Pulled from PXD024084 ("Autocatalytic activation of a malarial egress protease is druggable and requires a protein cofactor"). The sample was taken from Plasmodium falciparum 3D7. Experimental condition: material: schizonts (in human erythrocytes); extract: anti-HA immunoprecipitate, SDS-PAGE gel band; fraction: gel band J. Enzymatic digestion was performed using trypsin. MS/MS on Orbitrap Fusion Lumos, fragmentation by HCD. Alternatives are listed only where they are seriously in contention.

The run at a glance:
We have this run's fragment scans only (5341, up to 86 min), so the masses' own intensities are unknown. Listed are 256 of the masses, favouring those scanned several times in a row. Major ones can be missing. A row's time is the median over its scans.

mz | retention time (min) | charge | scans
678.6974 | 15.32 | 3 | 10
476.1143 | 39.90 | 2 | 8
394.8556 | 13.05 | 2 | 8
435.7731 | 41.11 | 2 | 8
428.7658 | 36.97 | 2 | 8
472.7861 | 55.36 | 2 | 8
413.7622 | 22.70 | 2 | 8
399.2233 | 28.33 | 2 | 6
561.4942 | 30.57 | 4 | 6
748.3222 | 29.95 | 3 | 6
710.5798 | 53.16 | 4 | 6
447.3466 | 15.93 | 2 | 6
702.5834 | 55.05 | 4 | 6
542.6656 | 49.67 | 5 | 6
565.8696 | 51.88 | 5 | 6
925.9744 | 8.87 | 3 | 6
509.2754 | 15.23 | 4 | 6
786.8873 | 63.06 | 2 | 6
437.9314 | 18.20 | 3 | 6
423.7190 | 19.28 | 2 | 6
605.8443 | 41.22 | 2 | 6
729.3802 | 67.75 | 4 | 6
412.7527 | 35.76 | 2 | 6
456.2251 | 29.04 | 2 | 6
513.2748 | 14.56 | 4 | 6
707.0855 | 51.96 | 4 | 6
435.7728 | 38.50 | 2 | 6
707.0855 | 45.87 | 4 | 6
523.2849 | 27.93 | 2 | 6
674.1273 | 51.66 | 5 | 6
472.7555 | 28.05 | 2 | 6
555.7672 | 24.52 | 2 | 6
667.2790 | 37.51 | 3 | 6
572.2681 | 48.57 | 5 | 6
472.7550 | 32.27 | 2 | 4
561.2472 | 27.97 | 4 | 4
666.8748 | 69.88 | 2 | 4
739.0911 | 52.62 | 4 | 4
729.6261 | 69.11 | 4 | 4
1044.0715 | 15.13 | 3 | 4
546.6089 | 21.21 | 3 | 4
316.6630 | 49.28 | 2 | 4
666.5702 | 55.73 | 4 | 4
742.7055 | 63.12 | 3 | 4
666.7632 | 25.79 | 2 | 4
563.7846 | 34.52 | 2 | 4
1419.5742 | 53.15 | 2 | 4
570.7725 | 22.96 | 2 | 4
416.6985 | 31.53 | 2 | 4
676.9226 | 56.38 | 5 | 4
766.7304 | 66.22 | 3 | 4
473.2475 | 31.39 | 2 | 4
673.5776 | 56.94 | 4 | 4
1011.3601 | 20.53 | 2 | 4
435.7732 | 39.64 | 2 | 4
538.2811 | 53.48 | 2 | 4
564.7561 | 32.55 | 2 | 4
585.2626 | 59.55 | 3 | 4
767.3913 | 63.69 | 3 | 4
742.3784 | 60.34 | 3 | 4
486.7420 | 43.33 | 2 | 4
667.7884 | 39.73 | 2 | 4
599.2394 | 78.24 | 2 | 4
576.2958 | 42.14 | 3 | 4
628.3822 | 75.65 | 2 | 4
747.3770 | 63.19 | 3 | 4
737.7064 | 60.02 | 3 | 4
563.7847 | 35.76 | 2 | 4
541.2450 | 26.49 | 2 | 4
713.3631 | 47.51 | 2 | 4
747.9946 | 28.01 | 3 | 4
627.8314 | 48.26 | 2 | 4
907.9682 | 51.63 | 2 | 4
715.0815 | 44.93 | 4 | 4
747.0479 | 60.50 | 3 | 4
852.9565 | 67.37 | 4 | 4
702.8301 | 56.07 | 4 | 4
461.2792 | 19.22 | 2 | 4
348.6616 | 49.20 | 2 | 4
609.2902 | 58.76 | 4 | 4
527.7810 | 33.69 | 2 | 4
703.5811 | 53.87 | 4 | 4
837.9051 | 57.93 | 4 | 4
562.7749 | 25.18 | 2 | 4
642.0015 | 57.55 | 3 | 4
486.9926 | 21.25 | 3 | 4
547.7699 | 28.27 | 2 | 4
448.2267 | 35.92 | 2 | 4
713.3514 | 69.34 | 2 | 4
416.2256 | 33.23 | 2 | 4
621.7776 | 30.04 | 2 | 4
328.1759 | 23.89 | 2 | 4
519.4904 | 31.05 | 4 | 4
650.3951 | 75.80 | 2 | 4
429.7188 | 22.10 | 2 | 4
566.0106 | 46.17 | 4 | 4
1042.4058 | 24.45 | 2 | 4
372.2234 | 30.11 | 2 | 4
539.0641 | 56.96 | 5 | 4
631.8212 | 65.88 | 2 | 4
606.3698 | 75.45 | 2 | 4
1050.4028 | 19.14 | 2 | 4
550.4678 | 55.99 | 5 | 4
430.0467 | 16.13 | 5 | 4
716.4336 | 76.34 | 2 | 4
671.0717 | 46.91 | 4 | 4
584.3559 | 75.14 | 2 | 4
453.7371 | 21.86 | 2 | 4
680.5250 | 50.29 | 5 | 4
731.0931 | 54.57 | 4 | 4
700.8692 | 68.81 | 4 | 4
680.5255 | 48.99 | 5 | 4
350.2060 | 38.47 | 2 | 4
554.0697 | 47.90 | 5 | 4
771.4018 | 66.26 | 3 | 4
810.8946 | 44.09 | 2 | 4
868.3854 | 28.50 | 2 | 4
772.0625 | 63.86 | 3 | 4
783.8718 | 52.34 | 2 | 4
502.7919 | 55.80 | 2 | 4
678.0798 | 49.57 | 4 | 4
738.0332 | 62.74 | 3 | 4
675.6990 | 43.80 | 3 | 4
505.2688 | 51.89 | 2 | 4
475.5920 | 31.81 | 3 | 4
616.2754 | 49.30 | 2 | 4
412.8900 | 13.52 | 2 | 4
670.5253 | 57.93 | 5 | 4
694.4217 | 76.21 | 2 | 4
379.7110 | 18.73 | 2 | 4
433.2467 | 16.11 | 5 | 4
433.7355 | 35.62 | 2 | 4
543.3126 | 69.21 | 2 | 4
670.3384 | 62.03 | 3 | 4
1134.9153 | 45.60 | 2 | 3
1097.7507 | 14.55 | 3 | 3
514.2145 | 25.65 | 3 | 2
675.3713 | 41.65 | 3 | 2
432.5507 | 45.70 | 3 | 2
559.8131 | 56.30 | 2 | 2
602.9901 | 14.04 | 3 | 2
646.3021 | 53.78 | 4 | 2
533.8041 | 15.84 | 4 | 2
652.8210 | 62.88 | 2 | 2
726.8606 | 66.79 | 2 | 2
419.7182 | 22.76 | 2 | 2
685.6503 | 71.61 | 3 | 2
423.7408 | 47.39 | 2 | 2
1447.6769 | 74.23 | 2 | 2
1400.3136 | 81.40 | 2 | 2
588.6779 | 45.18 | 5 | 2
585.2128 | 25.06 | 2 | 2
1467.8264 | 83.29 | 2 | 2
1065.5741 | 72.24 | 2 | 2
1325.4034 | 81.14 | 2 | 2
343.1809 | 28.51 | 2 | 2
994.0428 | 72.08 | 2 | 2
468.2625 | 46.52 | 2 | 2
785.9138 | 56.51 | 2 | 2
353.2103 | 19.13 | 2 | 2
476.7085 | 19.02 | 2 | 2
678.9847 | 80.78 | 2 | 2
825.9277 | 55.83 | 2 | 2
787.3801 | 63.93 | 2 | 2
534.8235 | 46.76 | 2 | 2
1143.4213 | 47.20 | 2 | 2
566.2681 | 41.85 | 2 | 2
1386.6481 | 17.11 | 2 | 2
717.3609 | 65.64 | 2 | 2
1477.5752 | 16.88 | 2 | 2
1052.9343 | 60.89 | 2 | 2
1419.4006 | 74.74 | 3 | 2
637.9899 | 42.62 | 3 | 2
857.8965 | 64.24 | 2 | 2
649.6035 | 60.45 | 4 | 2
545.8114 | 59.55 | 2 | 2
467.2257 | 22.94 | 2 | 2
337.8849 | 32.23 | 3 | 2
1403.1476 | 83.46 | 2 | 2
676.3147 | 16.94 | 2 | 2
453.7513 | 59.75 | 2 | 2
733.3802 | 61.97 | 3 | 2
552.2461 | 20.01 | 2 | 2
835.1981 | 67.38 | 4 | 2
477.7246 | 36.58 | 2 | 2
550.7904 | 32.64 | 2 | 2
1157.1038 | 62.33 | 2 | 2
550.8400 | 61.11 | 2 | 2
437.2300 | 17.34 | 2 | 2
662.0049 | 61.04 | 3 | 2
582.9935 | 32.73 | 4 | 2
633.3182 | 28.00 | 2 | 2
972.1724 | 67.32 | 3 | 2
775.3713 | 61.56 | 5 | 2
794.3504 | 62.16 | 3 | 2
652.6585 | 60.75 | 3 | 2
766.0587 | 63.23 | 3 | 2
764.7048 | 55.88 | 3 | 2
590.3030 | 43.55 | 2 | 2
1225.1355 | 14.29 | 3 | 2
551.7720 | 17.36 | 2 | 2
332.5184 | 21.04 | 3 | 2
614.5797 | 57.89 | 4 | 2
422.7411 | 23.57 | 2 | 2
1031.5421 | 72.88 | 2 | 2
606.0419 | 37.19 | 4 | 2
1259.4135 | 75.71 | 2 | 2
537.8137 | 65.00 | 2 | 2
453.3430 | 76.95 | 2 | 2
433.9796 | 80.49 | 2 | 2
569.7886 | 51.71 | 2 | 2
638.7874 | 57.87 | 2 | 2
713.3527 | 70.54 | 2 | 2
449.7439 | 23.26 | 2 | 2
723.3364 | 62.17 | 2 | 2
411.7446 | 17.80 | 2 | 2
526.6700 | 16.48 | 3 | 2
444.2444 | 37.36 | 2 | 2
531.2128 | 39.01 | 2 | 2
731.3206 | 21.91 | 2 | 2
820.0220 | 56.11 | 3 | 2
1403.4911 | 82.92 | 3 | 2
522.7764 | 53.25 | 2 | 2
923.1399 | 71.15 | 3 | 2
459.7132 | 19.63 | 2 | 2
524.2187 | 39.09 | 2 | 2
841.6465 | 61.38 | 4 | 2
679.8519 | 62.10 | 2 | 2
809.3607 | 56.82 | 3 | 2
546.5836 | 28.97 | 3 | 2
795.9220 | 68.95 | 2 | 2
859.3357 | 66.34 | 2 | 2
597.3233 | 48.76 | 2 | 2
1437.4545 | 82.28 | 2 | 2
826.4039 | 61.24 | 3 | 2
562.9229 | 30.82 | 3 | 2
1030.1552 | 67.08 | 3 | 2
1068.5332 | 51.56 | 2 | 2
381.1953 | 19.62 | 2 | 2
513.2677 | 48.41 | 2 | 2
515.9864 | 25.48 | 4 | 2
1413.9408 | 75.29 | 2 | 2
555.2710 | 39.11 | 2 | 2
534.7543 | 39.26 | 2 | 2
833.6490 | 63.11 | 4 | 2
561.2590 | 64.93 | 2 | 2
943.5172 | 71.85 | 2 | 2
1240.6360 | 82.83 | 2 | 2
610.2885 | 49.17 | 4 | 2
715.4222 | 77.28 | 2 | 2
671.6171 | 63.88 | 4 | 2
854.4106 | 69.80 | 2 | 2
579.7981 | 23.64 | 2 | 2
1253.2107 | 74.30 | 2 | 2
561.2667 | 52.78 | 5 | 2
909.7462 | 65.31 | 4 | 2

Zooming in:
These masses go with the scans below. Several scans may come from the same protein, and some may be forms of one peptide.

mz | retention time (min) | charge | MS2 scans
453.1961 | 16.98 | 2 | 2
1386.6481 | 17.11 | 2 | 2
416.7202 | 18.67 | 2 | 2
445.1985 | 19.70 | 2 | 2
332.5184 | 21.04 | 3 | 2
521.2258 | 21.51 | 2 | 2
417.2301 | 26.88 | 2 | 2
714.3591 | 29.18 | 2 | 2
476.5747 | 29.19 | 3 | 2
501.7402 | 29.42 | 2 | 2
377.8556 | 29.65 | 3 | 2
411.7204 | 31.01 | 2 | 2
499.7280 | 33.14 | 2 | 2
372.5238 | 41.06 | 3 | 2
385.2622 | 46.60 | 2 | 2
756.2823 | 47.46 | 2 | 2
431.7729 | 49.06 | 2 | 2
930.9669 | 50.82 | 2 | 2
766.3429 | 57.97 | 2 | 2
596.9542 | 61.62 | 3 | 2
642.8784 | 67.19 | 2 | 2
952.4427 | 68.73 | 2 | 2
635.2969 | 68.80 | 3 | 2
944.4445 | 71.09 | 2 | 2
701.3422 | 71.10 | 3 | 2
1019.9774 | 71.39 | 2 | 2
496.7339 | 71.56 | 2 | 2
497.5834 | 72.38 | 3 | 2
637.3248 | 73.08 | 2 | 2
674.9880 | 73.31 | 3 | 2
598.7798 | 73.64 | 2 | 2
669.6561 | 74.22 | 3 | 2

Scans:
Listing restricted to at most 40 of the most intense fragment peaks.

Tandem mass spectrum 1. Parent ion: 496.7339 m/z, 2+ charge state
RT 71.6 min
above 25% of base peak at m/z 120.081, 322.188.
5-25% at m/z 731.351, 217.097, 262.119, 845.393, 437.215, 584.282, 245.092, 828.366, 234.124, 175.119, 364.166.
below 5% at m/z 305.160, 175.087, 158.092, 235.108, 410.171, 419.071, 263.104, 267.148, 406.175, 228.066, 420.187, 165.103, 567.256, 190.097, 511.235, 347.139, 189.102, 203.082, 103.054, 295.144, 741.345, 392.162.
Likeliest peptide: FNFFDFR, high
Source protein: Merozoite surface protein MSA180 (PF3D7_1014100, Q8IJQ4)
Assignments: 120.081 -> imm. F; 158.092 -> y1-NH3; 175.119 -> y1; 234.124 -> a2; 235.108 -> internal FD-CO; 245.092 -> b2-NH3; 262.119 -> b2; 263.104 -> internal FD; 267.148 -> internal FF-CO; 295.144 -> internal FF; 305.160 -> y2-NH3; 322.188 -> y2; 392.162 -> b3-NH3; 410.171 -> internal FFD; 420.187 -> y3-NH3; 437.215 -> y3; 567.256 -> y4-NH3; 584.282 -> y4; 731.351 -> y5; 828.366 -> y6-NH3; 845.393 -> y6

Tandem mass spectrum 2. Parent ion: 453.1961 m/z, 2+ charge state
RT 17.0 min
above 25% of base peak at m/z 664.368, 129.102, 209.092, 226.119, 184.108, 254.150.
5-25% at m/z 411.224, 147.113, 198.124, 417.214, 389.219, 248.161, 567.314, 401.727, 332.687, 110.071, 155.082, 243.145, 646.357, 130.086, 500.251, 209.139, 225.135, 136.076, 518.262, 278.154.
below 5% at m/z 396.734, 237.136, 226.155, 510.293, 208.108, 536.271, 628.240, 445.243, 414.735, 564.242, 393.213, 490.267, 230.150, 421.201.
Likeliest peptide: HVM(+15.99)EDMK, low
Source protein: Merozoite surface protein MSA180 (PF3D7_1014100, Q8IJQ4), if the peptide is right
Assignments: 110.071 -> imm. H; 129.102 -> y1-H2O; 130.086 -> y1-NH3; 147.113 -> y1; 209.139 -> a2; 237.136 -> b2; 278.154 -> y2; 421.201 -> parent-CH4SO++; 564.242 -> b5-CH4SO; 628.240 -> b5

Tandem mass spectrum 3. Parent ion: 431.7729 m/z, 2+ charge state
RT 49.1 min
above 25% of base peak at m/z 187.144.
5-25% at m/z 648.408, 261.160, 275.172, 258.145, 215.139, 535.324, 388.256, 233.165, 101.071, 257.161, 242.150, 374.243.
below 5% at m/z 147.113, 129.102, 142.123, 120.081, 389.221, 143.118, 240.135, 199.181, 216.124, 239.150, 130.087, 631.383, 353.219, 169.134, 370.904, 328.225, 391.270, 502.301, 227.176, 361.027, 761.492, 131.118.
Likeliest peptide: TIIFIQK, high
Source protein: Merozoite surface protein MSA180 (PF3D7_1014100, Q8IJQ4)
Assignments: 101.071 -> imm. Q; 120.081 -> imm. F; 129.102 -> y1-H2O; 130.087 -> y1-NH3; 147.113 -> y1; 187.144 -> a2; 199.181 -> internal II-CO; 215.139 -> b2; 227.176 -> internal II; 233.165 -> internal IF-CO; 242.150 -> internal IQ; 257.161 -> y2-H2O; 258.145 -> y2-NH3; 261.160 -> internal IF; 275.172 -> y2; 328.225 -> b3; 374.243 -> internal IIF; 388.256 -> y3; 389.221 -> internal FIQ; 502.301 -> internal IFIQ; 535.324 -> y4; 631.383 -> y5-NH3; 648.408 -> y5; 761.492 -> y6

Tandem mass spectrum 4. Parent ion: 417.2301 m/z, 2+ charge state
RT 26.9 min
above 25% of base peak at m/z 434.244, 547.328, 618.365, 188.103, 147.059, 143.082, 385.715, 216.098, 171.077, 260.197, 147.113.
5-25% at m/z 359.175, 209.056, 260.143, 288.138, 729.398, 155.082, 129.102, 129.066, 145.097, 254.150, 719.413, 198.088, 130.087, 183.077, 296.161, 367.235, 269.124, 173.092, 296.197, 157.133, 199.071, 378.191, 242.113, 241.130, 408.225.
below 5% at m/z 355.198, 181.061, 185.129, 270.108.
Likeliest peptide: NTAIC(+71.04)IK, fairly high
Source protein: Serine-repeat antigen protein 6 (SERA6, Q9TY96)
Assignments: 129.102 -> y1-H2O; 130.087 -> y1-NH3; 145.097 -> internal TA-CO; 147.113 -> y1; 155.082 -> internal TA-H2O; 157.133 -> internal AI-CO; 173.092 -> internal TA; 185.129 -> internal AI; 188.103 -> a2; 198.088 -> b2-H2O; 199.071 -> b2-NH3; 216.098 -> b2; 260.143 -> internal IC(+71.04)-CO; 260.197 -> y2; 269.124 -> b3-H2O; 270.108 -> b3-NH3; 288.138 -> internal IC(+71.04); 359.175 -> internal AIC(+71.04); 408.225 -> parent-H2O++; 434.244 -> y3; 547.328 -> y4; 618.365 -> y5; 719.413 -> y6

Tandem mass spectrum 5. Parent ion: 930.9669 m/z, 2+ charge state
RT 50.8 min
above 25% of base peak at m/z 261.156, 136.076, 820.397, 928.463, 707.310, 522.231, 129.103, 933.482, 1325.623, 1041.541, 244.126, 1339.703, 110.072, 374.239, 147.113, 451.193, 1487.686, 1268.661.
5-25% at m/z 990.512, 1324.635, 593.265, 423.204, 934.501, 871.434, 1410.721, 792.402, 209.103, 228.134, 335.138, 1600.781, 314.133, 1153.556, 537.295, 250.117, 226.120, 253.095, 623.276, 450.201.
Likeliest peptide: TPDHAANIIGYGNYINK, high
Source protein: Serine-repeat antigen protein 6 (SERA6, Q9TY96)
Assignments: 110.072 -> imm. H; 129.103 -> y1-H2O; 136.076 -> imm. Y; 147.113 -> y1; 209.103 -> internal HA; 228.134 -> internal NI; 244.126 -> y2-NH3; 253.095 -> internal DH; 261.156 -> y2; 314.133 -> b3; 335.138 -> internal YGN; 374.239 -> y3; 451.193 -> b4; 522.231 -> b5; 537.295 -> y4; 593.265 -> b6; 707.310 -> b7; 792.402 -> a8; 820.397 -> b8; 871.434 -> y7; 928.463 -> y8; 933.482 -> b9; 990.512 -> b10; 1041.541 -> y9; 1153.556 -> b11; 1268.661 -> y11; 1324.635 -> b13; 1339.703 -> y12; 1410.721 -> y13; 1487.686 -> b14; 1600.781 -> b15

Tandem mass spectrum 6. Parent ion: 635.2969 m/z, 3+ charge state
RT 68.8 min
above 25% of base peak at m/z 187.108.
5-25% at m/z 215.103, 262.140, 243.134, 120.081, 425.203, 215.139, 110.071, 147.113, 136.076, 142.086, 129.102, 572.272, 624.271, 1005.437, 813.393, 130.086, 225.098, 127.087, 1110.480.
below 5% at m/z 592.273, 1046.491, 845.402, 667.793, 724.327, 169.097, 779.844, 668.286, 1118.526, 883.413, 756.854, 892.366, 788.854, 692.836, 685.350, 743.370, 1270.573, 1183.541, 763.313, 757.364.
Likeliest peptide: DVLELSHYDM(+15.99)IFYDK, high
Source protein: Merozoite surface protein MSA180 (PF3D7_1014100, Q8IJQ4)
Assignments: 110.071 -> imm. H; 120.081 -> imm. F; 129.102 -> y1-H2O; 130.086 -> y1-NH3; 136.076 -> imm. Y; 147.113 -> y1; 187.108 -> a2; 215.103 -> b2; 215.139 -> internal LE-CO; 225.098 -> internal SH; 243.134 -> internal LE; 262.140 -> y2; 425.203 -> y3; 572.272 -> y4; 592.273 -> y9-CH4SO++; 624.271 -> y9++; 667.793 -> y10++; 685.350 -> y5; 724.327 -> y11++; 756.854 -> y12-CH4SO++; 779.844 -> y12-H2O++; 788.854 -> y12++; 813.393 -> y13-CH4SO++; 845.402 -> y13++; 1110.480 -> y8; 1183.541 -> y9-CH4SO; 1270.573 -> y10-CH4SO

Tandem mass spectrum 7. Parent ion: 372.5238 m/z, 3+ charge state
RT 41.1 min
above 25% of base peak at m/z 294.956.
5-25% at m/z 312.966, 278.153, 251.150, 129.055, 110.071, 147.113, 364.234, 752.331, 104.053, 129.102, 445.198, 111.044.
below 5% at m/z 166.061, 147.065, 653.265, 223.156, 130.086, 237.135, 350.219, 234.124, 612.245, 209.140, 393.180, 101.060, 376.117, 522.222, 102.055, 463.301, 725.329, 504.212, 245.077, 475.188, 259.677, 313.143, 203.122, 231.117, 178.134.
Likeliest peptide: LLHVMEDMK, high
Source protein: Merozoite surface protein MSA180 (PF3D7_1014100, Q8IJQ4)
Assignments: 102.055 -> imm. E; 104.053 -> imm. M; 110.071 -> imm. H; 129.102 -> y1-H2O; 130.086 -> y1-NH3; 147.113 -> y1; 278.153 -> y2; 350.219 -> internal LHV; 364.234 -> b3; 376.117 -> internal MED; 393.180 -> y3; 445.198 -> y7++; 463.301 -> b4; 475.188 -> internal VMED; 504.212 -> y4-H2O; 522.222 -> y4; 653.265 -> y5; 752.331 -> y6

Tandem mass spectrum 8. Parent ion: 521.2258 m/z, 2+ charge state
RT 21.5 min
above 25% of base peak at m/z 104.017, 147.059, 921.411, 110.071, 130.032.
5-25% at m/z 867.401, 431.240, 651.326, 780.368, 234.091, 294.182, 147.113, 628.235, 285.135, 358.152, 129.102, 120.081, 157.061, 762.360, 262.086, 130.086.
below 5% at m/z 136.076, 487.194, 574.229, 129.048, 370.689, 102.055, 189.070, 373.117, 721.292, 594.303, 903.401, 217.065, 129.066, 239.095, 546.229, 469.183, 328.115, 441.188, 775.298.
Likeliest peptide: C(+71.04)SEGYHFK, fairly high
Source protein: Serine-repeat antigen protein 6 (SERA6, Q9TY96)
Assignments: 102.055 -> imm. E; 110.071 -> imm. H; 120.081 -> imm. F; 129.102 -> y1-H2O; 130.086 -> y1-NH3; 136.076 -> imm. Y; 147.059 -> a1; 147.113 -> y1; 234.091 -> a2; 262.086 -> b2; 285.135 -> internal HF; 294.182 -> y2; 358.152 -> internal GYH; 373.117 -> b3-H2O; 431.240 -> y3; 487.194 -> internal EGYH; 594.303 -> y4; 651.326 -> y5; 762.360 -> y6-H2O; 780.368 -> y6; 867.401 -> y7

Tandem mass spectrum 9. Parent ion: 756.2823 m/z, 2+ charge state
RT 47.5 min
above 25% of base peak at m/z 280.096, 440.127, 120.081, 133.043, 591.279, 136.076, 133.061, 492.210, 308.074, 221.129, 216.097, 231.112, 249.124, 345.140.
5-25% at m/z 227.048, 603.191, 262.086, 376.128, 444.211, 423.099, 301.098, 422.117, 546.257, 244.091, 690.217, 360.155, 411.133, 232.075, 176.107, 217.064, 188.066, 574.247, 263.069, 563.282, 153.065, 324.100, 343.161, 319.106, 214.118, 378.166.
Likeliest peptide: FTENVC(+57.02)ASYC(+57.02)M(+15.99)N, high
Source protein: Merozoite surface protein MSA180 (PF3D7_1014100, Q8IJQ4)
Assignments: 120.081 -> imm. F; 133.043 -> imm. C(cam); 133.061 -> y1; 136.076 -> imm. Y; 214.118 -> internal NV; 216.097 -> y2-CH4SO; 221.129 -> a2; 231.112 -> b2-H2O; 232.075 -> internal C(+57.02)A; 244.091 -> internal EN; 249.124 -> b2; 262.086 -> y2-H2O; 263.069 -> y2-NH3; 280.096 -> y2; 301.098 -> internal C(+57.02)AS-H2O; 308.074 -> internal C(+57.02)M(+15.99); 319.106 -> internal C(+57.02)AS; 324.100 -> internal YC(+57.02); 343.161 -> internal ENV; 345.140 -> internal TEN; 360.155 -> b3-H2O; 376.128 -> y3-CH4SO; 378.166 -> b3; 411.133 -> internal SYC(+57.02); 422.117 -> y3-H2O; 423.099 -> y3-NH3; 440.127 -> y3; 444.211 -> internal TENV; 492.210 -> b4; 563.282 -> a5; 574.247 -> b5-NH3; 591.279 -> b5; 603.191 -> y4; 690.217 -> y5

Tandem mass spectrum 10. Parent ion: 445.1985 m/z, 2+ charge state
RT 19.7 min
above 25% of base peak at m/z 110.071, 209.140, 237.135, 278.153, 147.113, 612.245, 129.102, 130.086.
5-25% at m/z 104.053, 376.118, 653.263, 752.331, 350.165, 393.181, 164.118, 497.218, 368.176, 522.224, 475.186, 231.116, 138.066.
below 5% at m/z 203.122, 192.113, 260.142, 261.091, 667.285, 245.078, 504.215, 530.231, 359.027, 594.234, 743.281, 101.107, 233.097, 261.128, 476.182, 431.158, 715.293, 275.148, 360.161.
Against scan 7, the neutral mass is about 226.17 Da lighter. Recurring here: that scan's y1, y2, y3, y4, y5 and y6. Moved by the same mass: scan 7's b4 to 237.135 (b2 here).
Likeliest peptide: HVMEDMK, high
Source protein: Merozoite surface protein MSA180 (PF3D7_1014100, Q8IJQ4)
Assignments: 101.107 -> imm. K; 104.053 -> imm. M; 110.071 -> imm. H; 129.102 -> y1-H2O; 130.086 -> y1-NH3; 147.113 -> y1; 203.122 -> internal VM-CO; 209.140 -> a2; 231.116 -> internal VM; 233.097 -> internal ME-CO; 237.135 -> b2; 245.078 -> internal ED; 260.142 -> y2-H2O; 261.091 -> internal ME; 261.128 -> y2-NH3; 278.153 -> y2; 350.165 -> b3-H2O; 360.161 -> internal VME; 368.176 -> b3; 376.118 -> internal MED; 393.181 -> y3; 475.186 -> internal VMED; 497.218 -> b4; 504.215 -> y4-H2O; 522.224 -> y4; 594.234 -> b5-H2O; 612.245 -> b5; 653.263 -> y5; 715.293 -> a6; 743.281 -> b6; 752.331 -> y6

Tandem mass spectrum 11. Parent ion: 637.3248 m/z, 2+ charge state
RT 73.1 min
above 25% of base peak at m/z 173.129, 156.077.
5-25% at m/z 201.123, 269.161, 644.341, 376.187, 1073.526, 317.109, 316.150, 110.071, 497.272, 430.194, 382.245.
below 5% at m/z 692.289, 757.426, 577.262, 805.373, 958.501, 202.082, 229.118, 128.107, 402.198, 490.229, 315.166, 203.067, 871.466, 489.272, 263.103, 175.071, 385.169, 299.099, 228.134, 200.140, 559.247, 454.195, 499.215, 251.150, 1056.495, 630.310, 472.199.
Likeliest peptide: SIDSNIFDLLH, high
Source protein: Merozoite surface protein MSA180 (PF3D7_1014100, Q8IJQ4)
Assignments: 110.071 -> imm. H; 156.077 -> y1; 173.129 -> a2; 175.071 -> internal DS-CO; 200.140 -> internal NI-CO; 201.123 -> b2; 202.082 -> internal SN; 203.067 -> internal DS; 228.134 -> internal NI; 229.118 -> internal ID; 251.150 -> y2-H2O; 263.103 -> internal FD; 269.161 -> y2; 299.099 -> internal DSN-H2O; 315.166 -> internal SNI; 316.150 -> b3; 317.109 -> internal DSN; 376.187 -> internal IFD; 382.245 -> y3; 385.169 -> b4-H2O; 430.194 -> internal IDSN; 489.272 -> internal IFDL; 490.229 -> internal NIFD; 497.272 -> y4; 499.215 -> b5-H2O; 630.310 -> b6; 644.341 -> y5; 757.426 -> y6; 871.466 -> y7; 958.501 -> y8; 1056.495 -> y9-NH3; 1073.526 -> y9

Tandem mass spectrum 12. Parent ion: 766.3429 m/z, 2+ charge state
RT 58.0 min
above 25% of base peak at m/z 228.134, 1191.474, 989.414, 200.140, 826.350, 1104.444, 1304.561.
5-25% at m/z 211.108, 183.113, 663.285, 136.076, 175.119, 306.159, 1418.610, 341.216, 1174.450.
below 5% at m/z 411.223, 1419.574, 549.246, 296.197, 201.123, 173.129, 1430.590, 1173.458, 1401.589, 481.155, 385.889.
Likeliest peptide: INISDYYNNEMR, high
Source protein: GTPase-activating protein, putative (PF3D7_1114200, Q8IIL9)
Assignments: 136.076 -> imm. Y; 173.129 -> internal IS-CO; 175.119 -> y1; 183.113 -> internal IS-H2O; 200.140 -> a2; 201.123 -> internal IS; 211.108 -> b2-NH3; 228.134 -> b2; 306.159 -> y2; 341.216 -> b3; 411.223 -> b4-NH3; 549.246 -> y4; 663.285 -> y5; 826.350 -> y6; 989.414 -> y7; 1104.444 -> y8; 1173.458 -> y9-H2O; 1174.450 -> y9-NH3; 1191.474 -> y9; 1304.561 -> y10; 1418.610 -> y11

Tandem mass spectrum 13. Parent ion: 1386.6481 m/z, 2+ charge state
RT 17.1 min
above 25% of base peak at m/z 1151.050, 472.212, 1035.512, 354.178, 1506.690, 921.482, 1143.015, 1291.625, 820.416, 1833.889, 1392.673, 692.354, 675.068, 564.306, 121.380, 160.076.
Likeliest peptide: TQQNPQQNAQQNTQQNTQQQSTTK, fairly high
Source protein: Skeleton-binding protein 1 (PF3D7_0501300, Q8I487)
Assignments: 354.178 -> internal PQQ; 472.212 -> b4; 564.306 -> y5; 692.354 -> y6; 820.416 -> y7; 921.482 -> y8; 1035.512 -> y9; 1151.050 -> y20++; 1291.625 -> y11; 1392.673 -> y12; 1506.690 -> y13; 1833.889 -> y16

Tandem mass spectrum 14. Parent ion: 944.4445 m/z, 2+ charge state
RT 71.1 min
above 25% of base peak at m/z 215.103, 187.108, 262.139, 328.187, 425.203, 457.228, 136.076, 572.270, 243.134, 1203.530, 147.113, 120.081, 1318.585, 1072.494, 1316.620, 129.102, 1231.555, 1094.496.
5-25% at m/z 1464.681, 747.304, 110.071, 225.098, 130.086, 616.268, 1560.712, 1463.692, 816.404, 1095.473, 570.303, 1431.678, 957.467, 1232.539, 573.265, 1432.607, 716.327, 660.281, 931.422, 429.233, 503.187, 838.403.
Compared with scan 6, the neutral mass is about 15.99 Da lighter. The peaks in common include scan 6's b2, y1, y2, y3 and y4. Shifted by that mass, divided by the ion's charge: that scan's y8 to 1094.496, y9++ to 616.268, y11++ to 716.327.
Likeliest peptide: DVLELSHYDMIFYDK, high
Source protein: Merozoite surface protein MSA180 (PF3D7_1014100, Q8IJQ4)
Assignments: 110.071 -> imm. H; 120.081 -> imm. F; 129.102 -> y1-H2O; 130.086 -> y1-NH3; 136.076 -> imm. Y; 147.113 -> y1; 187.108 -> a2; 215.103 -> b2; 225.098 -> internal SH; 243.134 -> internal LE; 262.139 -> y2; 328.187 -> b3; 425.203 -> y3; 429.233 -> a4; 457.228 -> b4; 503.187 -> internal SHYD; 570.303 -> b5; 572.270 -> y4; 616.268 -> y9++; 716.327 -> y11++; 816.404 -> y6; 931.422 -> y7; 957.467 -> b8; 1072.494 -> b9; 1094.496 -> y8; 1203.530 -> b10; 1231.555 -> y9; 1316.620 -> b11; 1318.585 -> y10; 1431.678 -> y11; 1463.692 -> b12; 1560.712 -> y12

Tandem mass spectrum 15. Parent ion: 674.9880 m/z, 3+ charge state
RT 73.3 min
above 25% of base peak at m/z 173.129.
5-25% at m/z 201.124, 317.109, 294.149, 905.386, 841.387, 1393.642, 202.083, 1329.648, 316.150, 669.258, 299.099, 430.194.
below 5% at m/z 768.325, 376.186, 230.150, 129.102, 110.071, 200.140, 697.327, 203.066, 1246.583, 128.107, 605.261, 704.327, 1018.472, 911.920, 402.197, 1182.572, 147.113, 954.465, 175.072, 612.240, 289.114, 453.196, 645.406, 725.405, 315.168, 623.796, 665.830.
Against scan 11, this peptide measures about 749.31 Da heavier. Recurring here: scan 11's b2 and b3. Moved by the same mass: that scan's y1 to 905.386 (y7 here), y2 to 1018.472 (y8 here), y4 to 1246.583 (y10 here), y5 to 1393.642 (y11 here).
Likeliest peptide: SIDSNIFDLLHVMEDM(+15.99)K, high
Source protein: Merozoite surface protein MSA180 (PF3D7_1014100, Q8IJQ4)
Assignments: 110.071 -> imm. H; 129.102 -> y1-H2O; 147.113 -> y1; 173.129 -> a2; 175.072 -> internal DS-CO; 201.124 -> b2; 202.083 -> internal SN; 203.066 -> internal DS; 230.150 -> y2-CH4SO; 294.149 -> y2; 299.099 -> internal DSN-H2O; 315.168 -> internal SNI; 316.150 -> b3; 317.109 -> internal DSN; 376.186 -> internal IFD; 430.194 -> internal IDSN; 453.196 -> y7++; 605.261 -> y5-CH4SO; 623.796 -> y10++; 669.258 -> y5; 697.327 -> y11++; 704.327 -> y6-CH4SO; 768.325 -> y6; 841.387 -> y7-CH4SO; 905.386 -> y7; 911.920 -> y15++; 954.465 -> y8-CH4SO; 1018.472 -> y8; 1246.583 -> y10; 1329.648 -> y11-CH4SO; 1393.642 -> y11

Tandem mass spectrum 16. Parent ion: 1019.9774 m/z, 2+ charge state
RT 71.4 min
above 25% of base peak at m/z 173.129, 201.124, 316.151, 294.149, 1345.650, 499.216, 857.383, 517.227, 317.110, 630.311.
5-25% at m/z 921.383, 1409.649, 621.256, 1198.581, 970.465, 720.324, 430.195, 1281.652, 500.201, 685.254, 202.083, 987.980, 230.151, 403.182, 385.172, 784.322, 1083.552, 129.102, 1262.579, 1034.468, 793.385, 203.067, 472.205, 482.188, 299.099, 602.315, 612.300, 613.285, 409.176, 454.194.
Against scan 15, this peptide measures about 16.00 Da heavier. The peaks in common include that scan's b2, b3 and y2. Moved by the same mass: scan 15's y5 to 685.254, y6 to 784.322, y7 to 921.383, y8 to 1034.468, y10 to 1262.579.
Likeliest peptide: SIDSNIFDLLHVM(+15.99)EDM(+15.99)K, high
Source protein: Merozoite surface protein MSA180 (PF3D7_1014100, Q8IJQ4)
Assignments: 129.102 -> y1-H2O; 173.129 -> a2; 201.124 -> b2; 202.083 -> internal SN; 203.067 -> internal DS; 230.151 -> y2-CH4SO; 294.149 -> y2; 299.099 -> internal DSN-H2O; 316.151 -> b3; 317.110 -> internal DSN; 385.172 -> b4-H2O; 403.182 -> b4; 409.176 -> y3; 430.195 -> internal IDSN; 499.216 -> b5-H2O; 500.201 -> b5-NH3; 517.227 -> b5; 602.315 -> a6; 612.300 -> b6-H2O; 613.285 -> b6-NH3; 621.256 -> y5-CH4SO; 630.311 -> b6; 685.254 -> y5; 720.324 -> y6-CH4SO; 784.322 -> y6; 857.383 -> y7-CH4SO; 921.383 -> y7; 970.465 -> y8-CH4SO; 987.980 -> parent-CH4SO++; 1034.468 -> y8; 1083.552 -> y9-CH4SO; 1198.581 -> y10-CH4SO; 1262.579 -> y10; 1345.650 -> y11-CH4SO; 1409.649 -> y11

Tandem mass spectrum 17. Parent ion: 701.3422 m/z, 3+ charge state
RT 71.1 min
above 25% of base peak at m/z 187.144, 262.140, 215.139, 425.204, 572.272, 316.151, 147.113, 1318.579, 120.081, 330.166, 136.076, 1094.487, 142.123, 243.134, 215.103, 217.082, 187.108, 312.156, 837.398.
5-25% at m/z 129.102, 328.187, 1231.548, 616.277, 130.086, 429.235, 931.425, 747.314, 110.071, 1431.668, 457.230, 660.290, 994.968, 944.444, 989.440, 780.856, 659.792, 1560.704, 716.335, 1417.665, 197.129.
Relative to scan 14, this peptide measures about 214.13 Da heavier. Recurring here: scan 14's y7, y8, y9, y9++, y10, y11, y11++ and y12. Moved by the same mass: scan 14's b2 to 429.235 (b4 here), b10 to 1417.665 (b12 here).
Likeliest peptide: ITDVLELSHYDMIFYDK, high
Source protein: Merozoite surface protein MSA180 (PF3D7_1014100, Q8IJQ4)
Assignments: 110.071 -> imm. H; 120.081 -> imm. F; 129.102 -> y1-H2O; 130.086 -> y1-NH3; 136.076 -> imm. Y; 147.113 -> y1; 187.108 -> internal DV-CO; 187.144 -> a2; 197.129 -> b2-H2O; 215.103 -> internal DV; 215.139 -> b2; 217.082 -> internal TD; 243.134 -> internal LE; 262.140 -> y2; 312.156 -> b3-H2O; 316.151 -> internal TDV; 328.187 -> internal DVL; 330.166 -> b3; 425.204 -> y3; 429.235 -> b4; 457.230 -> internal DVLE; 572.272 -> y4; 616.277 -> y9++; 659.792 -> y10++; 660.290 -> y10++ iso1; 716.335 -> y11++; 780.856 -> y12++; 837.398 -> y13++; 931.425 -> y7; 944.444 -> y15++; 994.968 -> y16++; 1094.487 -> y8; 1231.548 -> y9; 1318.579 -> y10; 1417.665 -> b12; 1431.668 -> y11; 1560.704 -> y12

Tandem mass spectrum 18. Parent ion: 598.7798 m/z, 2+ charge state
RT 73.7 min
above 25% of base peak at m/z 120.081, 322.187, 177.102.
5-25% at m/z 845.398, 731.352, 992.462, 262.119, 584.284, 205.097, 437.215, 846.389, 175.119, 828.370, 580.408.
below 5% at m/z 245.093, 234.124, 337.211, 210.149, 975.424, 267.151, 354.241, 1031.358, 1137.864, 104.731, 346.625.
Against scan 1, the neutral mass is about 204.09 Da heavier. Recurring here: that scan's y1, y2, y3, y4, y5 and y6.
Likeliest peptide: GFFNFFDFR, high
Source protein: Merozoite surface protein MSA180 (PF3D7_1014100, Q8IJQ4)
Assignments: 120.081 -> imm. F; 175.119 -> y1; 177.102 -> a2; 205.097 -> b2; 234.124 -> internal FN-CO; 262.119 -> internal FN; 322.187 -> y2; 437.215 -> y3; 584.284 -> y4; 731.352 -> y5; 828.370 -> y6-NH3; 845.398 -> y6; 992.462 -> y7

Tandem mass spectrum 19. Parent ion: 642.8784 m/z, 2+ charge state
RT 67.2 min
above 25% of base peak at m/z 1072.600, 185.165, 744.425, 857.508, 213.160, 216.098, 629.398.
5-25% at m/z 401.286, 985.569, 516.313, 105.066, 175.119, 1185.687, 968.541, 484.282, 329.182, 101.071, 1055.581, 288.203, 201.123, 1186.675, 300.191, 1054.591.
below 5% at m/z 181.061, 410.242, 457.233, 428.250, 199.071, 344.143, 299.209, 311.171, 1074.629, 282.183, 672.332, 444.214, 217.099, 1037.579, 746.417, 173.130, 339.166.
Likeliest peptide: VLSQIDLDIIR, high
Source protein: GTPase-activating protein, putative (PF3D7_1114200, Q8IIL9)
Assignments: 101.071 -> imm. Q; 173.130 -> internal LS-CO; 175.119 -> y1; 185.165 -> a2; 201.123 -> internal LS; 213.160 -> b2; 216.098 -> internal SQ; 217.099 -> internal SQ iso1; 282.183 -> b3-H2O; 288.203 -> y2; 300.191 -> b3; 311.171 -> internal LSQ-H2O; 329.182 -> internal LSQ; 344.143 -> internal DLD; 401.286 -> y3; 410.242 -> b4-H2O; 428.250 -> b4; 457.233 -> internal IDLD; 484.282 -> y8-H2O++; 516.313 -> y4; 629.398 -> y5; 744.425 -> y6; 857.508 -> y7; 968.541 -> y8-NH3; 985.569 -> y8; 1054.591 -> y9-H2O; 1055.581 -> y9-NH3; 1072.600 -> y9; 1185.687 -> y10

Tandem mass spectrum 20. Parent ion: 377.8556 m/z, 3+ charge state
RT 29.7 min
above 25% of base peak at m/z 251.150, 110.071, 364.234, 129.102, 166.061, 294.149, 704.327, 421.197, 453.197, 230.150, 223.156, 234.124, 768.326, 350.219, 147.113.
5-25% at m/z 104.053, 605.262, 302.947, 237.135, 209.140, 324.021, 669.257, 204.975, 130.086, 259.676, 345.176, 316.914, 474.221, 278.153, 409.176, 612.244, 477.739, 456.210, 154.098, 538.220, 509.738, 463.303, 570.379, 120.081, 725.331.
Relative to scan 7, the neutral mass is about 16.00 Da heavier. Recurring here: scan 7's b3, b4 and y1. Moved by the same mass: that scan's y2 to 294.149, y3 to 409.176, y4 to 538.220, y5 to 669.257, y6 to 768.326.
Likeliest peptide: LLHVMEDM(+15.99)K, high
Source protein: Merozoite surface protein MSA180 (PF3D7_1014100, Q8IJQ4)
Assignments: 104.053 -> imm. M; 110.071 -> imm. H; 129.102 -> y1-H2O; 130.086 -> y1-NH3; 147.113 -> y1; 230.150 -> y2-CH4SO; 294.149 -> y2; 345.176 -> y3-CH4SO; 350.219 -> internal LHV; 364.234 -> b3; 409.176 -> y3; 421.197 -> y7-CH4SO++; 453.197 -> y7++; 463.303 -> b4; 474.221 -> y4-CH4SO; 477.739 -> y8-CH4SO++; 509.738 -> y8++; 538.220 -> y4; 605.262 -> y5-CH4SO; 669.257 -> y5; 704.327 -> y6-CH4SO; 768.326 -> y6

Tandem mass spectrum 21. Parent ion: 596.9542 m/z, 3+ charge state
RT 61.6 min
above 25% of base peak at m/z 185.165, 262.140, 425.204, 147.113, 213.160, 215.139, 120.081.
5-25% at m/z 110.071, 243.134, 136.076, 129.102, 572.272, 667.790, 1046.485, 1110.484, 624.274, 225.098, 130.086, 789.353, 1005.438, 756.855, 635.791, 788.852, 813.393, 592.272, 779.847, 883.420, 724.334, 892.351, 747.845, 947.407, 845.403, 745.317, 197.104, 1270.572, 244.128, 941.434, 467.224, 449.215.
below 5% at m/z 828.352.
Relative to scan 6, the neutral mass is about 115.03 Da lighter. Recurring here: scan 6's y3, y4, y8, y9++, y10++, y11++, y12++ and y13++.
Likeliest peptide: VLELSHYDM(+15.99)IFYDK, high
Source protein: Merozoite surface protein MSA180 (PF3D7_1014100, Q8IJQ4)
Assignments: 110.071 -> imm. H; 120.081 -> imm. F; 129.102 -> y1-H2O; 130.086 -> y1-NH3; 136.076 -> imm. Y; 147.113 -> y1; 185.165 -> a2; 197.104 -> internal SH-CO; 213.160 -> b2; 215.139 -> internal LE-CO; 225.098 -> internal SH; 243.134 -> internal LE; 244.128 -> y2-H2O; 262.140 -> y2; 425.204 -> y3; 467.224 -> internal ELSH; 572.272 -> y4; 592.272 -> y9-CH4SO++; 624.274 -> y9++; 635.791 -> y10-CH4SO++; 667.790 -> y10++; 724.334 -> y11++; 756.855 -> y12-CH4SO++; 779.847 -> y12-H2O++; 788.852 -> y12++; 789.353 -> y12++ iso1; 813.393 -> y13-CH4SO++; 845.403 -> y13++; 883.420 -> y7-CH4SO; 1046.485 -> y8-CH4SO; 1110.484 -> y8; 1270.572 -> y10-CH4SO

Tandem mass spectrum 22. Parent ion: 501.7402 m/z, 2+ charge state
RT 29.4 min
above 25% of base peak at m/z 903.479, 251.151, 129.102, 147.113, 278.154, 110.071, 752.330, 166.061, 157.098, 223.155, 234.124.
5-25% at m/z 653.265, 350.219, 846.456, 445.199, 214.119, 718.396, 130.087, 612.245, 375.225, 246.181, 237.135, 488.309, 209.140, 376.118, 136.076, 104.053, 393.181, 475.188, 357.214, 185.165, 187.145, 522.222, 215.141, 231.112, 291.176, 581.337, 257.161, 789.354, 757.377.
Against scan 10, this peptide measures about 113.08 Da heavier. Recurring here: that scan's y1, y2, y3, y4, y5 and y6. Moved by the same mass: that scan's b2 to 350.219 (b3 here).
Likeliest peptide: LHVMEDMK, high
Source protein: Merozoite surface protein MSA180 (PF3D7_1014100, Q8IJQ4)
Assignments: 104.053 -> imm. M; 110.071 -> imm. H; 129.102 -> y1-H2O; 130.087 -> y1-NH3; 147.113 -> y1; 209.140 -> internal HV-CO; 223.155 -> a2; 237.135 -> internal HV; 251.151 -> b2; 278.154 -> y2; 350.219 -> b3; 376.118 -> internal MED; 393.181 -> y3; 445.199 -> y7++; 475.188 -> internal VMED; 522.222 -> y4; 653.265 -> y5; 752.330 -> y6

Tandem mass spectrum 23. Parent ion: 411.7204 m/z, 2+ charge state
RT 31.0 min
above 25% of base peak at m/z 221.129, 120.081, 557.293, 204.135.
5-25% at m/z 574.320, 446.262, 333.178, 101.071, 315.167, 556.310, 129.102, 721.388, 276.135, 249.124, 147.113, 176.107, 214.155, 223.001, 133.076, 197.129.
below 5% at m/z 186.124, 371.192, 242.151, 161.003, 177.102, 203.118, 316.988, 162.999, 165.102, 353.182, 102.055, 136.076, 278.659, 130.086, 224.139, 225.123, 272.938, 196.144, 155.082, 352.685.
Likeliest peptide: TFQLEGK, high
Source protein: Rhoptry-associated protein 3 (PF3D7_0501500, Q8I485)
Assignments: 101.071 -> imm. Q; 102.055 -> imm. E; 120.081 -> imm. F; 129.102 -> y1-H2O; 130.086 -> y1-NH3; 147.113 -> y1; 186.124 -> y2-H2O; 204.135 -> y2; 214.155 -> internal QL-CO; 221.129 -> a2; 242.151 -> internal QL; 249.124 -> b2; 276.135 -> internal FQ; 278.659 -> y5-H2O++; 315.167 -> y3-H2O; 333.178 -> y3; 352.685 -> y6-NH3++; 353.182 -> internal QLE-H2O; 371.192 -> internal QLE; 446.262 -> y4; 556.310 -> y5-H2O; 557.293 -> y5-NH3; 574.320 -> y5; 721.388 -> y6

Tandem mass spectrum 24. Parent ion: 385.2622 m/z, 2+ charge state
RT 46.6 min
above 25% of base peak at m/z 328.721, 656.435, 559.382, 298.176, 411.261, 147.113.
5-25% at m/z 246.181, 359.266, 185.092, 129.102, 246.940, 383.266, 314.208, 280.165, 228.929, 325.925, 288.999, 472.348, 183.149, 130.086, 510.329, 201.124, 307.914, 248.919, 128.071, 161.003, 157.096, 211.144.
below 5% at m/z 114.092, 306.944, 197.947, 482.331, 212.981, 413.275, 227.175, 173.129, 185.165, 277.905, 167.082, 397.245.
Likeliest peptide: LPSIIVK, high
Source protein: Rhoptry-associated protein 3 (PF3D7_0501500, Q8I485)
Assignments: 129.102 -> y1-H2O; 130.086 -> y1-NH3; 147.113 -> y1; 157.096 -> internal PS-CO; 167.082 -> internal PS-H2O; 173.129 -> internal SI-CO; 183.149 -> a2; 185.092 -> internal PS; 201.124 -> internal SI; 211.144 -> b2; 227.175 -> internal II; 246.181 -> y2; 280.165 -> b3-H2O; 298.176 -> b3; 314.208 -> internal SII; 328.721 -> y6++; 359.266 -> y3; 383.266 -> a4; 411.261 -> b4; 413.275 -> internal SIIV; 472.348 -> y4; 510.329 -> internal PSIIV; 559.382 -> y5; 656.435 -> y6

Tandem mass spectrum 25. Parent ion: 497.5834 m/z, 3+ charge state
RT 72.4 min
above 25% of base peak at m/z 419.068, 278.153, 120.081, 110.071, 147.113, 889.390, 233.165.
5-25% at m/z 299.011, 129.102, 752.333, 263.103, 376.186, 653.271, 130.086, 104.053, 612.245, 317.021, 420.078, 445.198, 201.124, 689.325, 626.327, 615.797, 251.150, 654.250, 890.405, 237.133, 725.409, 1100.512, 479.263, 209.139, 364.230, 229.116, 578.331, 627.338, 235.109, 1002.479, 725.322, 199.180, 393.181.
Compared with scan 7, this peptide measures about 375.18 Da heavier. Recurring here: scan 7's y1, y2, y3, y5, y6 and y7++.
Likeliest peptide: IFDLLHVMEDMK, high
Source protein: Merozoite surface protein MSA180 (PF3D7_1014100, Q8IJQ4)
Assignments: 104.053 -> imm. M; 110.071 -> imm. H; 120.081 -> imm. F; 129.102 -> y1-H2O; 130.086 -> y1-NH3; 147.113 -> y1; 201.124 -> internal DL-CO; 209.139 -> internal HV-CO; 229.116 -> internal DL; 233.165 -> a2; 235.109 -> internal FD-CO; 237.133 -> internal HV; 251.150 -> internal LH; 263.103 -> internal FD; 278.153 -> y2; 376.186 -> b3; 393.181 -> y3; 445.198 -> y7++; 479.263 -> internal DLLH; 615.797 -> y10++; 653.271 -> y5; 689.325 -> y11++; 752.333 -> y6; 889.390 -> y7; 1002.479 -> y8

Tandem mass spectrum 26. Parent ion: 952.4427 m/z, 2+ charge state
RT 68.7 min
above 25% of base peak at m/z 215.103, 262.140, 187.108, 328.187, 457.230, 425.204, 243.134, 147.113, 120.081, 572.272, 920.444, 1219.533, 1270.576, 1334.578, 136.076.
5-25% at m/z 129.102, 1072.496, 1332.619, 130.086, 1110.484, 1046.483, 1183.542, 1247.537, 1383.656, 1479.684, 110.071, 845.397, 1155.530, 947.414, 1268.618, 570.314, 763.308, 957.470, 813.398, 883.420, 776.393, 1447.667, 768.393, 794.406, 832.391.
Same neutral mass as scan 6, at another charge and at about the same time. Shared peaks include that scan's b2, y1, y2, y3, y4, y8 and y13++.
Likeliest peptide: DVLELSHYDM(+15.99)IFYDK, high
Source protein: Merozoite surface protein MSA180 (PF3D7_1014100, Q8IJQ4)
Assignments: 110.071 -> imm. H; 120.081 -> imm. F; 129.102 -> y1-H2O; 130.086 -> y1-NH3; 136.076 -> imm. Y; 147.113 -> y1; 187.108 -> a2; 215.103 -> b2; 243.134 -> internal LE; 262.140 -> y2; 328.187 -> b3; 425.204 -> y3; 457.230 -> b4; 570.314 -> b5; 572.272 -> y4; 768.393 -> y6-CH4SO; 776.393 -> b7-H2O; 794.406 -> b7; 813.398 -> y13-CH4SO++; 832.391 -> y6; 845.397 -> y13++; 883.420 -> y7-CH4SO; 920.444 -> parent-CH4SO++; 947.414 -> y7; 957.470 -> b8; 1046.483 -> y8-CH4SO; 1072.496 -> b9; 1110.484 -> y8; 1155.530 -> b10-CH4SO; 1183.542 -> y9-CH4SO; 1219.533 -> b10; 1247.537 -> y9; 1268.618 -> b11-CH4SO; 1270.576 -> y10-CH4SO; 1332.619 -> b11; 1334.578 -> y10; 1383.656 -> y11-CH4SO; 1447.667 -> y11; 1479.684 -> b12

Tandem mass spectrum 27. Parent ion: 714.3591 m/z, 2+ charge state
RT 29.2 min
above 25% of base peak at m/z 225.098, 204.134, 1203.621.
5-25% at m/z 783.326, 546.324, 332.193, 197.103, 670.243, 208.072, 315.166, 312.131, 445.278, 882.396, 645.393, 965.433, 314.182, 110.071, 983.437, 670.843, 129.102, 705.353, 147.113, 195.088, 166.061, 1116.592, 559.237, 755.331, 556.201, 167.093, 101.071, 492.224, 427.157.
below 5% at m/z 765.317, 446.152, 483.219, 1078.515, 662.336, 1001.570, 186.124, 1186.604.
Likeliest peptide: SHSDENIVTLQGK, high
Source protein: Serine-repeat antigen protein 6 (SERA6, Q9TY96)
Assignments: 101.071 -> imm. Q; 110.071 -> imm. H; 129.102 -> y1-H2O; 147.113 -> y1; 186.124 -> y2-H2O; 197.103 -> a2; 204.134 -> y2; 225.098 -> b2; 312.131 -> b3; 314.182 -> y3-H2O; 315.166 -> y3-NH3; 332.193 -> y3; 427.157 -> b4; 445.278 -> y4; 446.152 -> internal SDEN; 483.219 -> b9-H2O++; 492.224 -> b9++; 546.324 -> y5; 556.201 -> b5; 645.393 -> y6; 662.336 -> y12-NH3++; 670.243 -> b6; 670.843 -> y12++; 705.353 -> parent-H2O++; 755.331 -> a7; 765.317 -> b7-H2O; 783.326 -> b7; 882.396 -> b8; 965.433 -> b9-H2O; 983.437 -> b9; 1001.570 -> y9; 1078.515 -> b10-H2O; 1116.592 -> y10; 1186.604 -> y11-NH3; 1203.621 -> y11

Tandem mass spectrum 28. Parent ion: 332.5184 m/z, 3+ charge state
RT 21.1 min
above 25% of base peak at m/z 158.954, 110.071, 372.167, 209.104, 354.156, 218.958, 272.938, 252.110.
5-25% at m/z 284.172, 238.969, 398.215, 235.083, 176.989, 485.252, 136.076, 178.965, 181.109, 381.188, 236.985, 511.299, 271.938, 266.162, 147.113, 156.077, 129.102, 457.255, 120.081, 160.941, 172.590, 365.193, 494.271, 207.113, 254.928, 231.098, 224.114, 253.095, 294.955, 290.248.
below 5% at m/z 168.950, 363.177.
Likeliest peptide: HAYLLNHK, high
Source protein: Membrane associated histidine-rich protein 1 (PF3D7_1370300, C0H5L9)
Assignments: 110.071 -> imm. H; 129.102 -> y1-H2O; 136.076 -> imm. Y; 147.113 -> y1; 181.109 -> a2; 209.104 -> b2; 224.114 -> internal NH-CO; 252.110 -> internal NH; 266.162 -> y2-H2O; 284.172 -> y2; 354.156 -> b3-H2O; 365.193 -> internal LNH; 372.167 -> b3; 381.188 -> y3-NH3; 398.215 -> y3; 457.255 -> a4; 485.252 -> b4; 494.271 -> y4-NH3; 511.299 -> y4

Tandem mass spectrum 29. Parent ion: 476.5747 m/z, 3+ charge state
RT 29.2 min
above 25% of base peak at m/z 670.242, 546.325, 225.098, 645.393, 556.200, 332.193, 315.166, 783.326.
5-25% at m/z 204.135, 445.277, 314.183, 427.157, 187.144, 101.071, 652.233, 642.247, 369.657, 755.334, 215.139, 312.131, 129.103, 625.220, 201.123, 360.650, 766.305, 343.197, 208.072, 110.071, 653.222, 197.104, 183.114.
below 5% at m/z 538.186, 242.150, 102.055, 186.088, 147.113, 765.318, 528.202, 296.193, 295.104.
Same neutral mass as scan 27, in a different charge state and at about the same time. Shared peaks include scan 27's b6, b7, y1, y2, y3, y4, y5 and y6.
Likeliest peptide: SHSDENIVTLQGK, high
Source protein: Serine-repeat antigen protein 6 (SERA6, Q9TY96)
Assignments: 101.071 -> imm. Q; 102.055 -> imm. E; 110.071 -> imm. H; 129.103 -> y1-H2O; 147.113 -> y1; 183.114 -> internal VT-H2O; 186.088 -> internal QG; 187.144 -> internal TL-CO; 197.104 -> a2; 201.123 -> internal VT; 204.135 -> y2; 215.139 -> internal TL; 225.098 -> b2; 242.150 -> internal LQ; 312.131 -> b3; 314.183 -> y3-H2O; 315.166 -> y3-NH3; 332.193 -> y3; 343.197 -> internal TLQ; 427.157 -> b4; 445.277 -> y4; 528.202 -> a5; 538.186 -> b5-H2O; 546.325 -> y5; 556.200 -> b5; 642.247 -> a6; 645.393 -> y6; 652.233 -> b6-H2O; 653.222 -> b6-NH3; 670.242 -> b6; 755.334 -> a7; 765.318 -> b7-H2O; 766.305 -> b7-NH3; 783.326 -> b7

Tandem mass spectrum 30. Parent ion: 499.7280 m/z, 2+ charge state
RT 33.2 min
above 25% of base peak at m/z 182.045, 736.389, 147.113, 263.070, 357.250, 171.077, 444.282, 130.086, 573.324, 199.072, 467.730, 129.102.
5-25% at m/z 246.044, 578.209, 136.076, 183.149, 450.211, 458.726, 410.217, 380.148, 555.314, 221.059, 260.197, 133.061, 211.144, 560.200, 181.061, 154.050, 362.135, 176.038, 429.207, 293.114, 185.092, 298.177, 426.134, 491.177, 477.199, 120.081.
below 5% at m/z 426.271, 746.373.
Likeliest peptide: DM(+15.99)YESPIK, high
Source protein: Serine-repeat antigen protein 6 (SERA6, Q9TY96)
Assignments: 129.102 -> y1-H2O; 130.086 -> y1-NH3; 136.076 -> imm. Y; 147.113 -> y1; 183.149 -> internal PI-CO; 185.092 -> internal SP; 199.072 -> b2-CH4SO; 211.144 -> internal PI; 260.197 -> y2; 263.070 -> b2; 293.114 -> internal YE; 298.177 -> internal SPI; 357.250 -> y3; 362.135 -> b3-CH4SO; 380.148 -> internal YES; 426.134 -> b3; 426.271 -> y4-H2O; 444.282 -> y4; 467.730 -> parent-CH4SO++; 477.199 -> internal YESP; 491.177 -> b4-CH4SO; 555.314 -> y5-H2O; 573.324 -> y5; 578.209 -> b5-CH4SO; 736.389 -> y6

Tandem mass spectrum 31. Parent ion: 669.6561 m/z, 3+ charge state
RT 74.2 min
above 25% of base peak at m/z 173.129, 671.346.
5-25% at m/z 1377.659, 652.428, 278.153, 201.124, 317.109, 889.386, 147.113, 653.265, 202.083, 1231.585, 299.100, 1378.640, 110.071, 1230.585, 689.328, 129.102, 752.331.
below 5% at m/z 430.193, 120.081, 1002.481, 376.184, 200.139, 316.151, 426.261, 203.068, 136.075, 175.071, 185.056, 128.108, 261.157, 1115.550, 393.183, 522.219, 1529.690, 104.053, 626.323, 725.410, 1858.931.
Relative to scan 15, this peptide measures about 16.00 Da lighter. Recurring here: that scan's b2, b3 and y1. Shifted by that mass: that scan's y2 to 278.153, y5 to 653.265, y6 to 752.331, y7 to 889.386, y8 to 1002.481.
Likeliest peptide: SIDSNIFDLLHVMEDMK, high
Source protein: Merozoite surface protein MSA180 (PF3D7_1014100, Q8IJQ4)
Assignments: 104.053 -> imm. M; 110.071 -> imm. H; 120.081 -> imm. F; 129.102 -> y1-H2O; 147.113 -> y1; 173.129 -> a2; 175.071 -> internal DS-CO; 185.056 -> internal DS-H2O; 201.124 -> b2; 202.083 -> internal SN; 203.068 -> internal DS; 278.153 -> y2; 299.100 -> internal DSN-H2O; 316.151 -> b3; 317.109 -> internal DSN; 376.184 -> internal IFD; 393.183 -> y3; 430.193 -> internal IDSN; 522.219 -> y4; 653.265 -> y5; 689.328 -> y11++; 752.331 -> y6; 889.386 -> y7; 1002.481 -> y8; 1115.550 -> y9; 1230.585 -> y10; 1231.585 -> y10 iso1; 1377.659 -> y11

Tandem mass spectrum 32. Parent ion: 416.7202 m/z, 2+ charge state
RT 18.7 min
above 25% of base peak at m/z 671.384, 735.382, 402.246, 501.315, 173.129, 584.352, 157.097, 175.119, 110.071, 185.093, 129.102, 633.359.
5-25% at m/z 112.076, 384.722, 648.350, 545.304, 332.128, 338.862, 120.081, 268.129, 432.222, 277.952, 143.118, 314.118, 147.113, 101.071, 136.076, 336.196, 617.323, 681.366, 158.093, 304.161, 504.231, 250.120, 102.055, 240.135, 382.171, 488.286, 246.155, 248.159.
Likeliest peptide: PSM(+15.99)VGVAR, high
Source protein: Plasmepsin X (PMX, Q8IAS0)
Assignments: 157.097 -> a2; 158.093 -> y1-NH3; 175.119 -> y1; 185.093 -> b2; 246.155 -> y2; 268.129 -> b3-CH4SO; 314.118 -> b3-H2O; 332.128 -> b3; 384.722 -> parent-CH4SO++; 402.246 -> y4; 501.315 -> y5; 584.352 -> y6-CH4SO; 648.350 -> y6; 671.384 -> y7-CH4SO; 735.382 -> y7

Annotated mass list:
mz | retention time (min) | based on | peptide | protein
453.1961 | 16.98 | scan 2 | HVM(+15.99)EDMK (only a guess) | Merozoite surface protein MSA180 (Q8IJQ4), if the peptide is right
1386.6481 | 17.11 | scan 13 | TQQNPQQNAQQNTQQNTQQQSTTK | Skeleton-binding protein 1 (Q8I487)
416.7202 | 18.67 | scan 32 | PSM(+15.99)VGVAR | PMX
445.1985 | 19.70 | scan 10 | HVMEDMK | Merozoite surface protein MSA180 (Q8IJQ4)
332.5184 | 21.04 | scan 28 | HAYLLNHK | Membrane associated histidine-rich protein 1 (C0H5L9)
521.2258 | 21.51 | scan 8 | C(+71.04)SEGYHFK | SERA6
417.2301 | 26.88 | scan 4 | NTAIC(+71.04)IK | SERA6
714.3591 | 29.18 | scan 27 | SHSDENIVTLQGK | SERA6
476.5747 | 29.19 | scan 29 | SHSDENIVTLQGK | SERA6
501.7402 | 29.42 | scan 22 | LHVMEDMK | Merozoite surface protein MSA180 (Q8IJQ4)
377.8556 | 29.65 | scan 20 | LLHVMEDM(+15.99)K | Merozoite surface protein MSA180 (Q8IJQ4)
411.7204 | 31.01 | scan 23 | TFQLEGK | Rhoptry-associated protein 3 (Q8I485)
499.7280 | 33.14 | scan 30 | DM(+15.99)YESPIK | SERA6
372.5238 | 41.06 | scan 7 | LLHVMEDMK | Merozoite surface protein MSA180 (Q8IJQ4)
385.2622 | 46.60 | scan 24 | LPSIIVK | Rhoptry-associated protein 3 (Q8I485)
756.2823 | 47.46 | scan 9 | FTENVC(+57.02)ASYC(+57.02)M(+15.99)N | Merozoite surface protein MSA180 (Q8IJQ4)
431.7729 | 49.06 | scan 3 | TIIFIQK | Merozoite surface protein MSA180 (Q8IJQ4)
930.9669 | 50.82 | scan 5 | TPDHAANIIGYGNYINK | SERA6
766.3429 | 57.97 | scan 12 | INISDYYNNEMR | GTPase-activating protein, putative (Q8IIL9)
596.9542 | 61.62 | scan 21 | VLELSHYDM(+15.99)IFYDK | Merozoite surface protein MSA180 (Q8IJQ4)
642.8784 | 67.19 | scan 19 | VLSQIDLDIIR | GTPase-activating protein, putative (Q8IIL9)
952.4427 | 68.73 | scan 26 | DVLELSHYDM(+15.99)IFYDK | Merozoite surface protein MSA180 (Q8IJQ4)
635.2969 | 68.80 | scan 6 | DVLELSHYDM(+15.99)IFYDK | Merozoite surface protein MSA180 (Q8IJQ4)
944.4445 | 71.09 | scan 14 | DVLELSHYDMIFYDK | Merozoite surface protein MSA180 (Q8IJQ4)
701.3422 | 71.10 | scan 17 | ITDVLELSHYDMIFYDK | Merozoite surface protein MSA180 (Q8IJQ4)
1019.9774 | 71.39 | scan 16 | SIDSNIFDLLHVM(+15.99)EDM(+15.99)K | Merozoite surface protein MSA180 (Q8IJQ4)
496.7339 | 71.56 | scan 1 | FNFFDFR | Merozoite surface protein MSA180 (Q8IJQ4)
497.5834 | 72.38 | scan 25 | IFDLLHVMEDMK | Merozoite surface protein MSA180 (Q8IJQ4)
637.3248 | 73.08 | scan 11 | SIDSNIFDLLH | Merozoite surface protein MSA180 (Q8IJQ4)
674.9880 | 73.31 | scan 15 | SIDSNIFDLLHVMEDM(+15.99)K | Merozoite surface protein MSA180 (Q8IJQ4)
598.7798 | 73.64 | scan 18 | GFFNFFDFR | Merozoite surface protein MSA180 (Q8IJQ4)
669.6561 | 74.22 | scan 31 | SIDSNIFDLLHVMEDMK | Merozoite surface protein MSA180 (Q8IJQ4)

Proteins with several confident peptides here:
- Scans 1, 3, 6, 7, 9, 10, 11, 14, 15, 16, 17, 18, 20, 21, 22, 25, 26 and 31: 13 peptides of Merozoite surface protein MSA180 (PF3D7_1014100, Q8IJQ4). These scans cover residues 523-531, 534-550 and 557-592 of its 1455 residues. Scan 2 may belong here too.
- Scans 4, 5, 8, 27, 29 and 30: 5 peptides of Serine-repeat antigen protein 6 (SERA6, Q9TY96). These scans cover residues 237-244, 456-468, 471-477, 579-586 and 807-823 of its 1031 residues.
- Scans 12 and 19: 2 peptides of GTPase-activating protein, putative (PF3D7_1114200, Q8IIL9). These scans cover residues 141-151 and 222-233 of its 373 residues.
- Scans 23 and 24: 2 peptides of Rhoptry-associated protein 3 (PF3D7_0501500, Q8I485). These scans cover residues 147-153 and 200-206 of its 400 residues.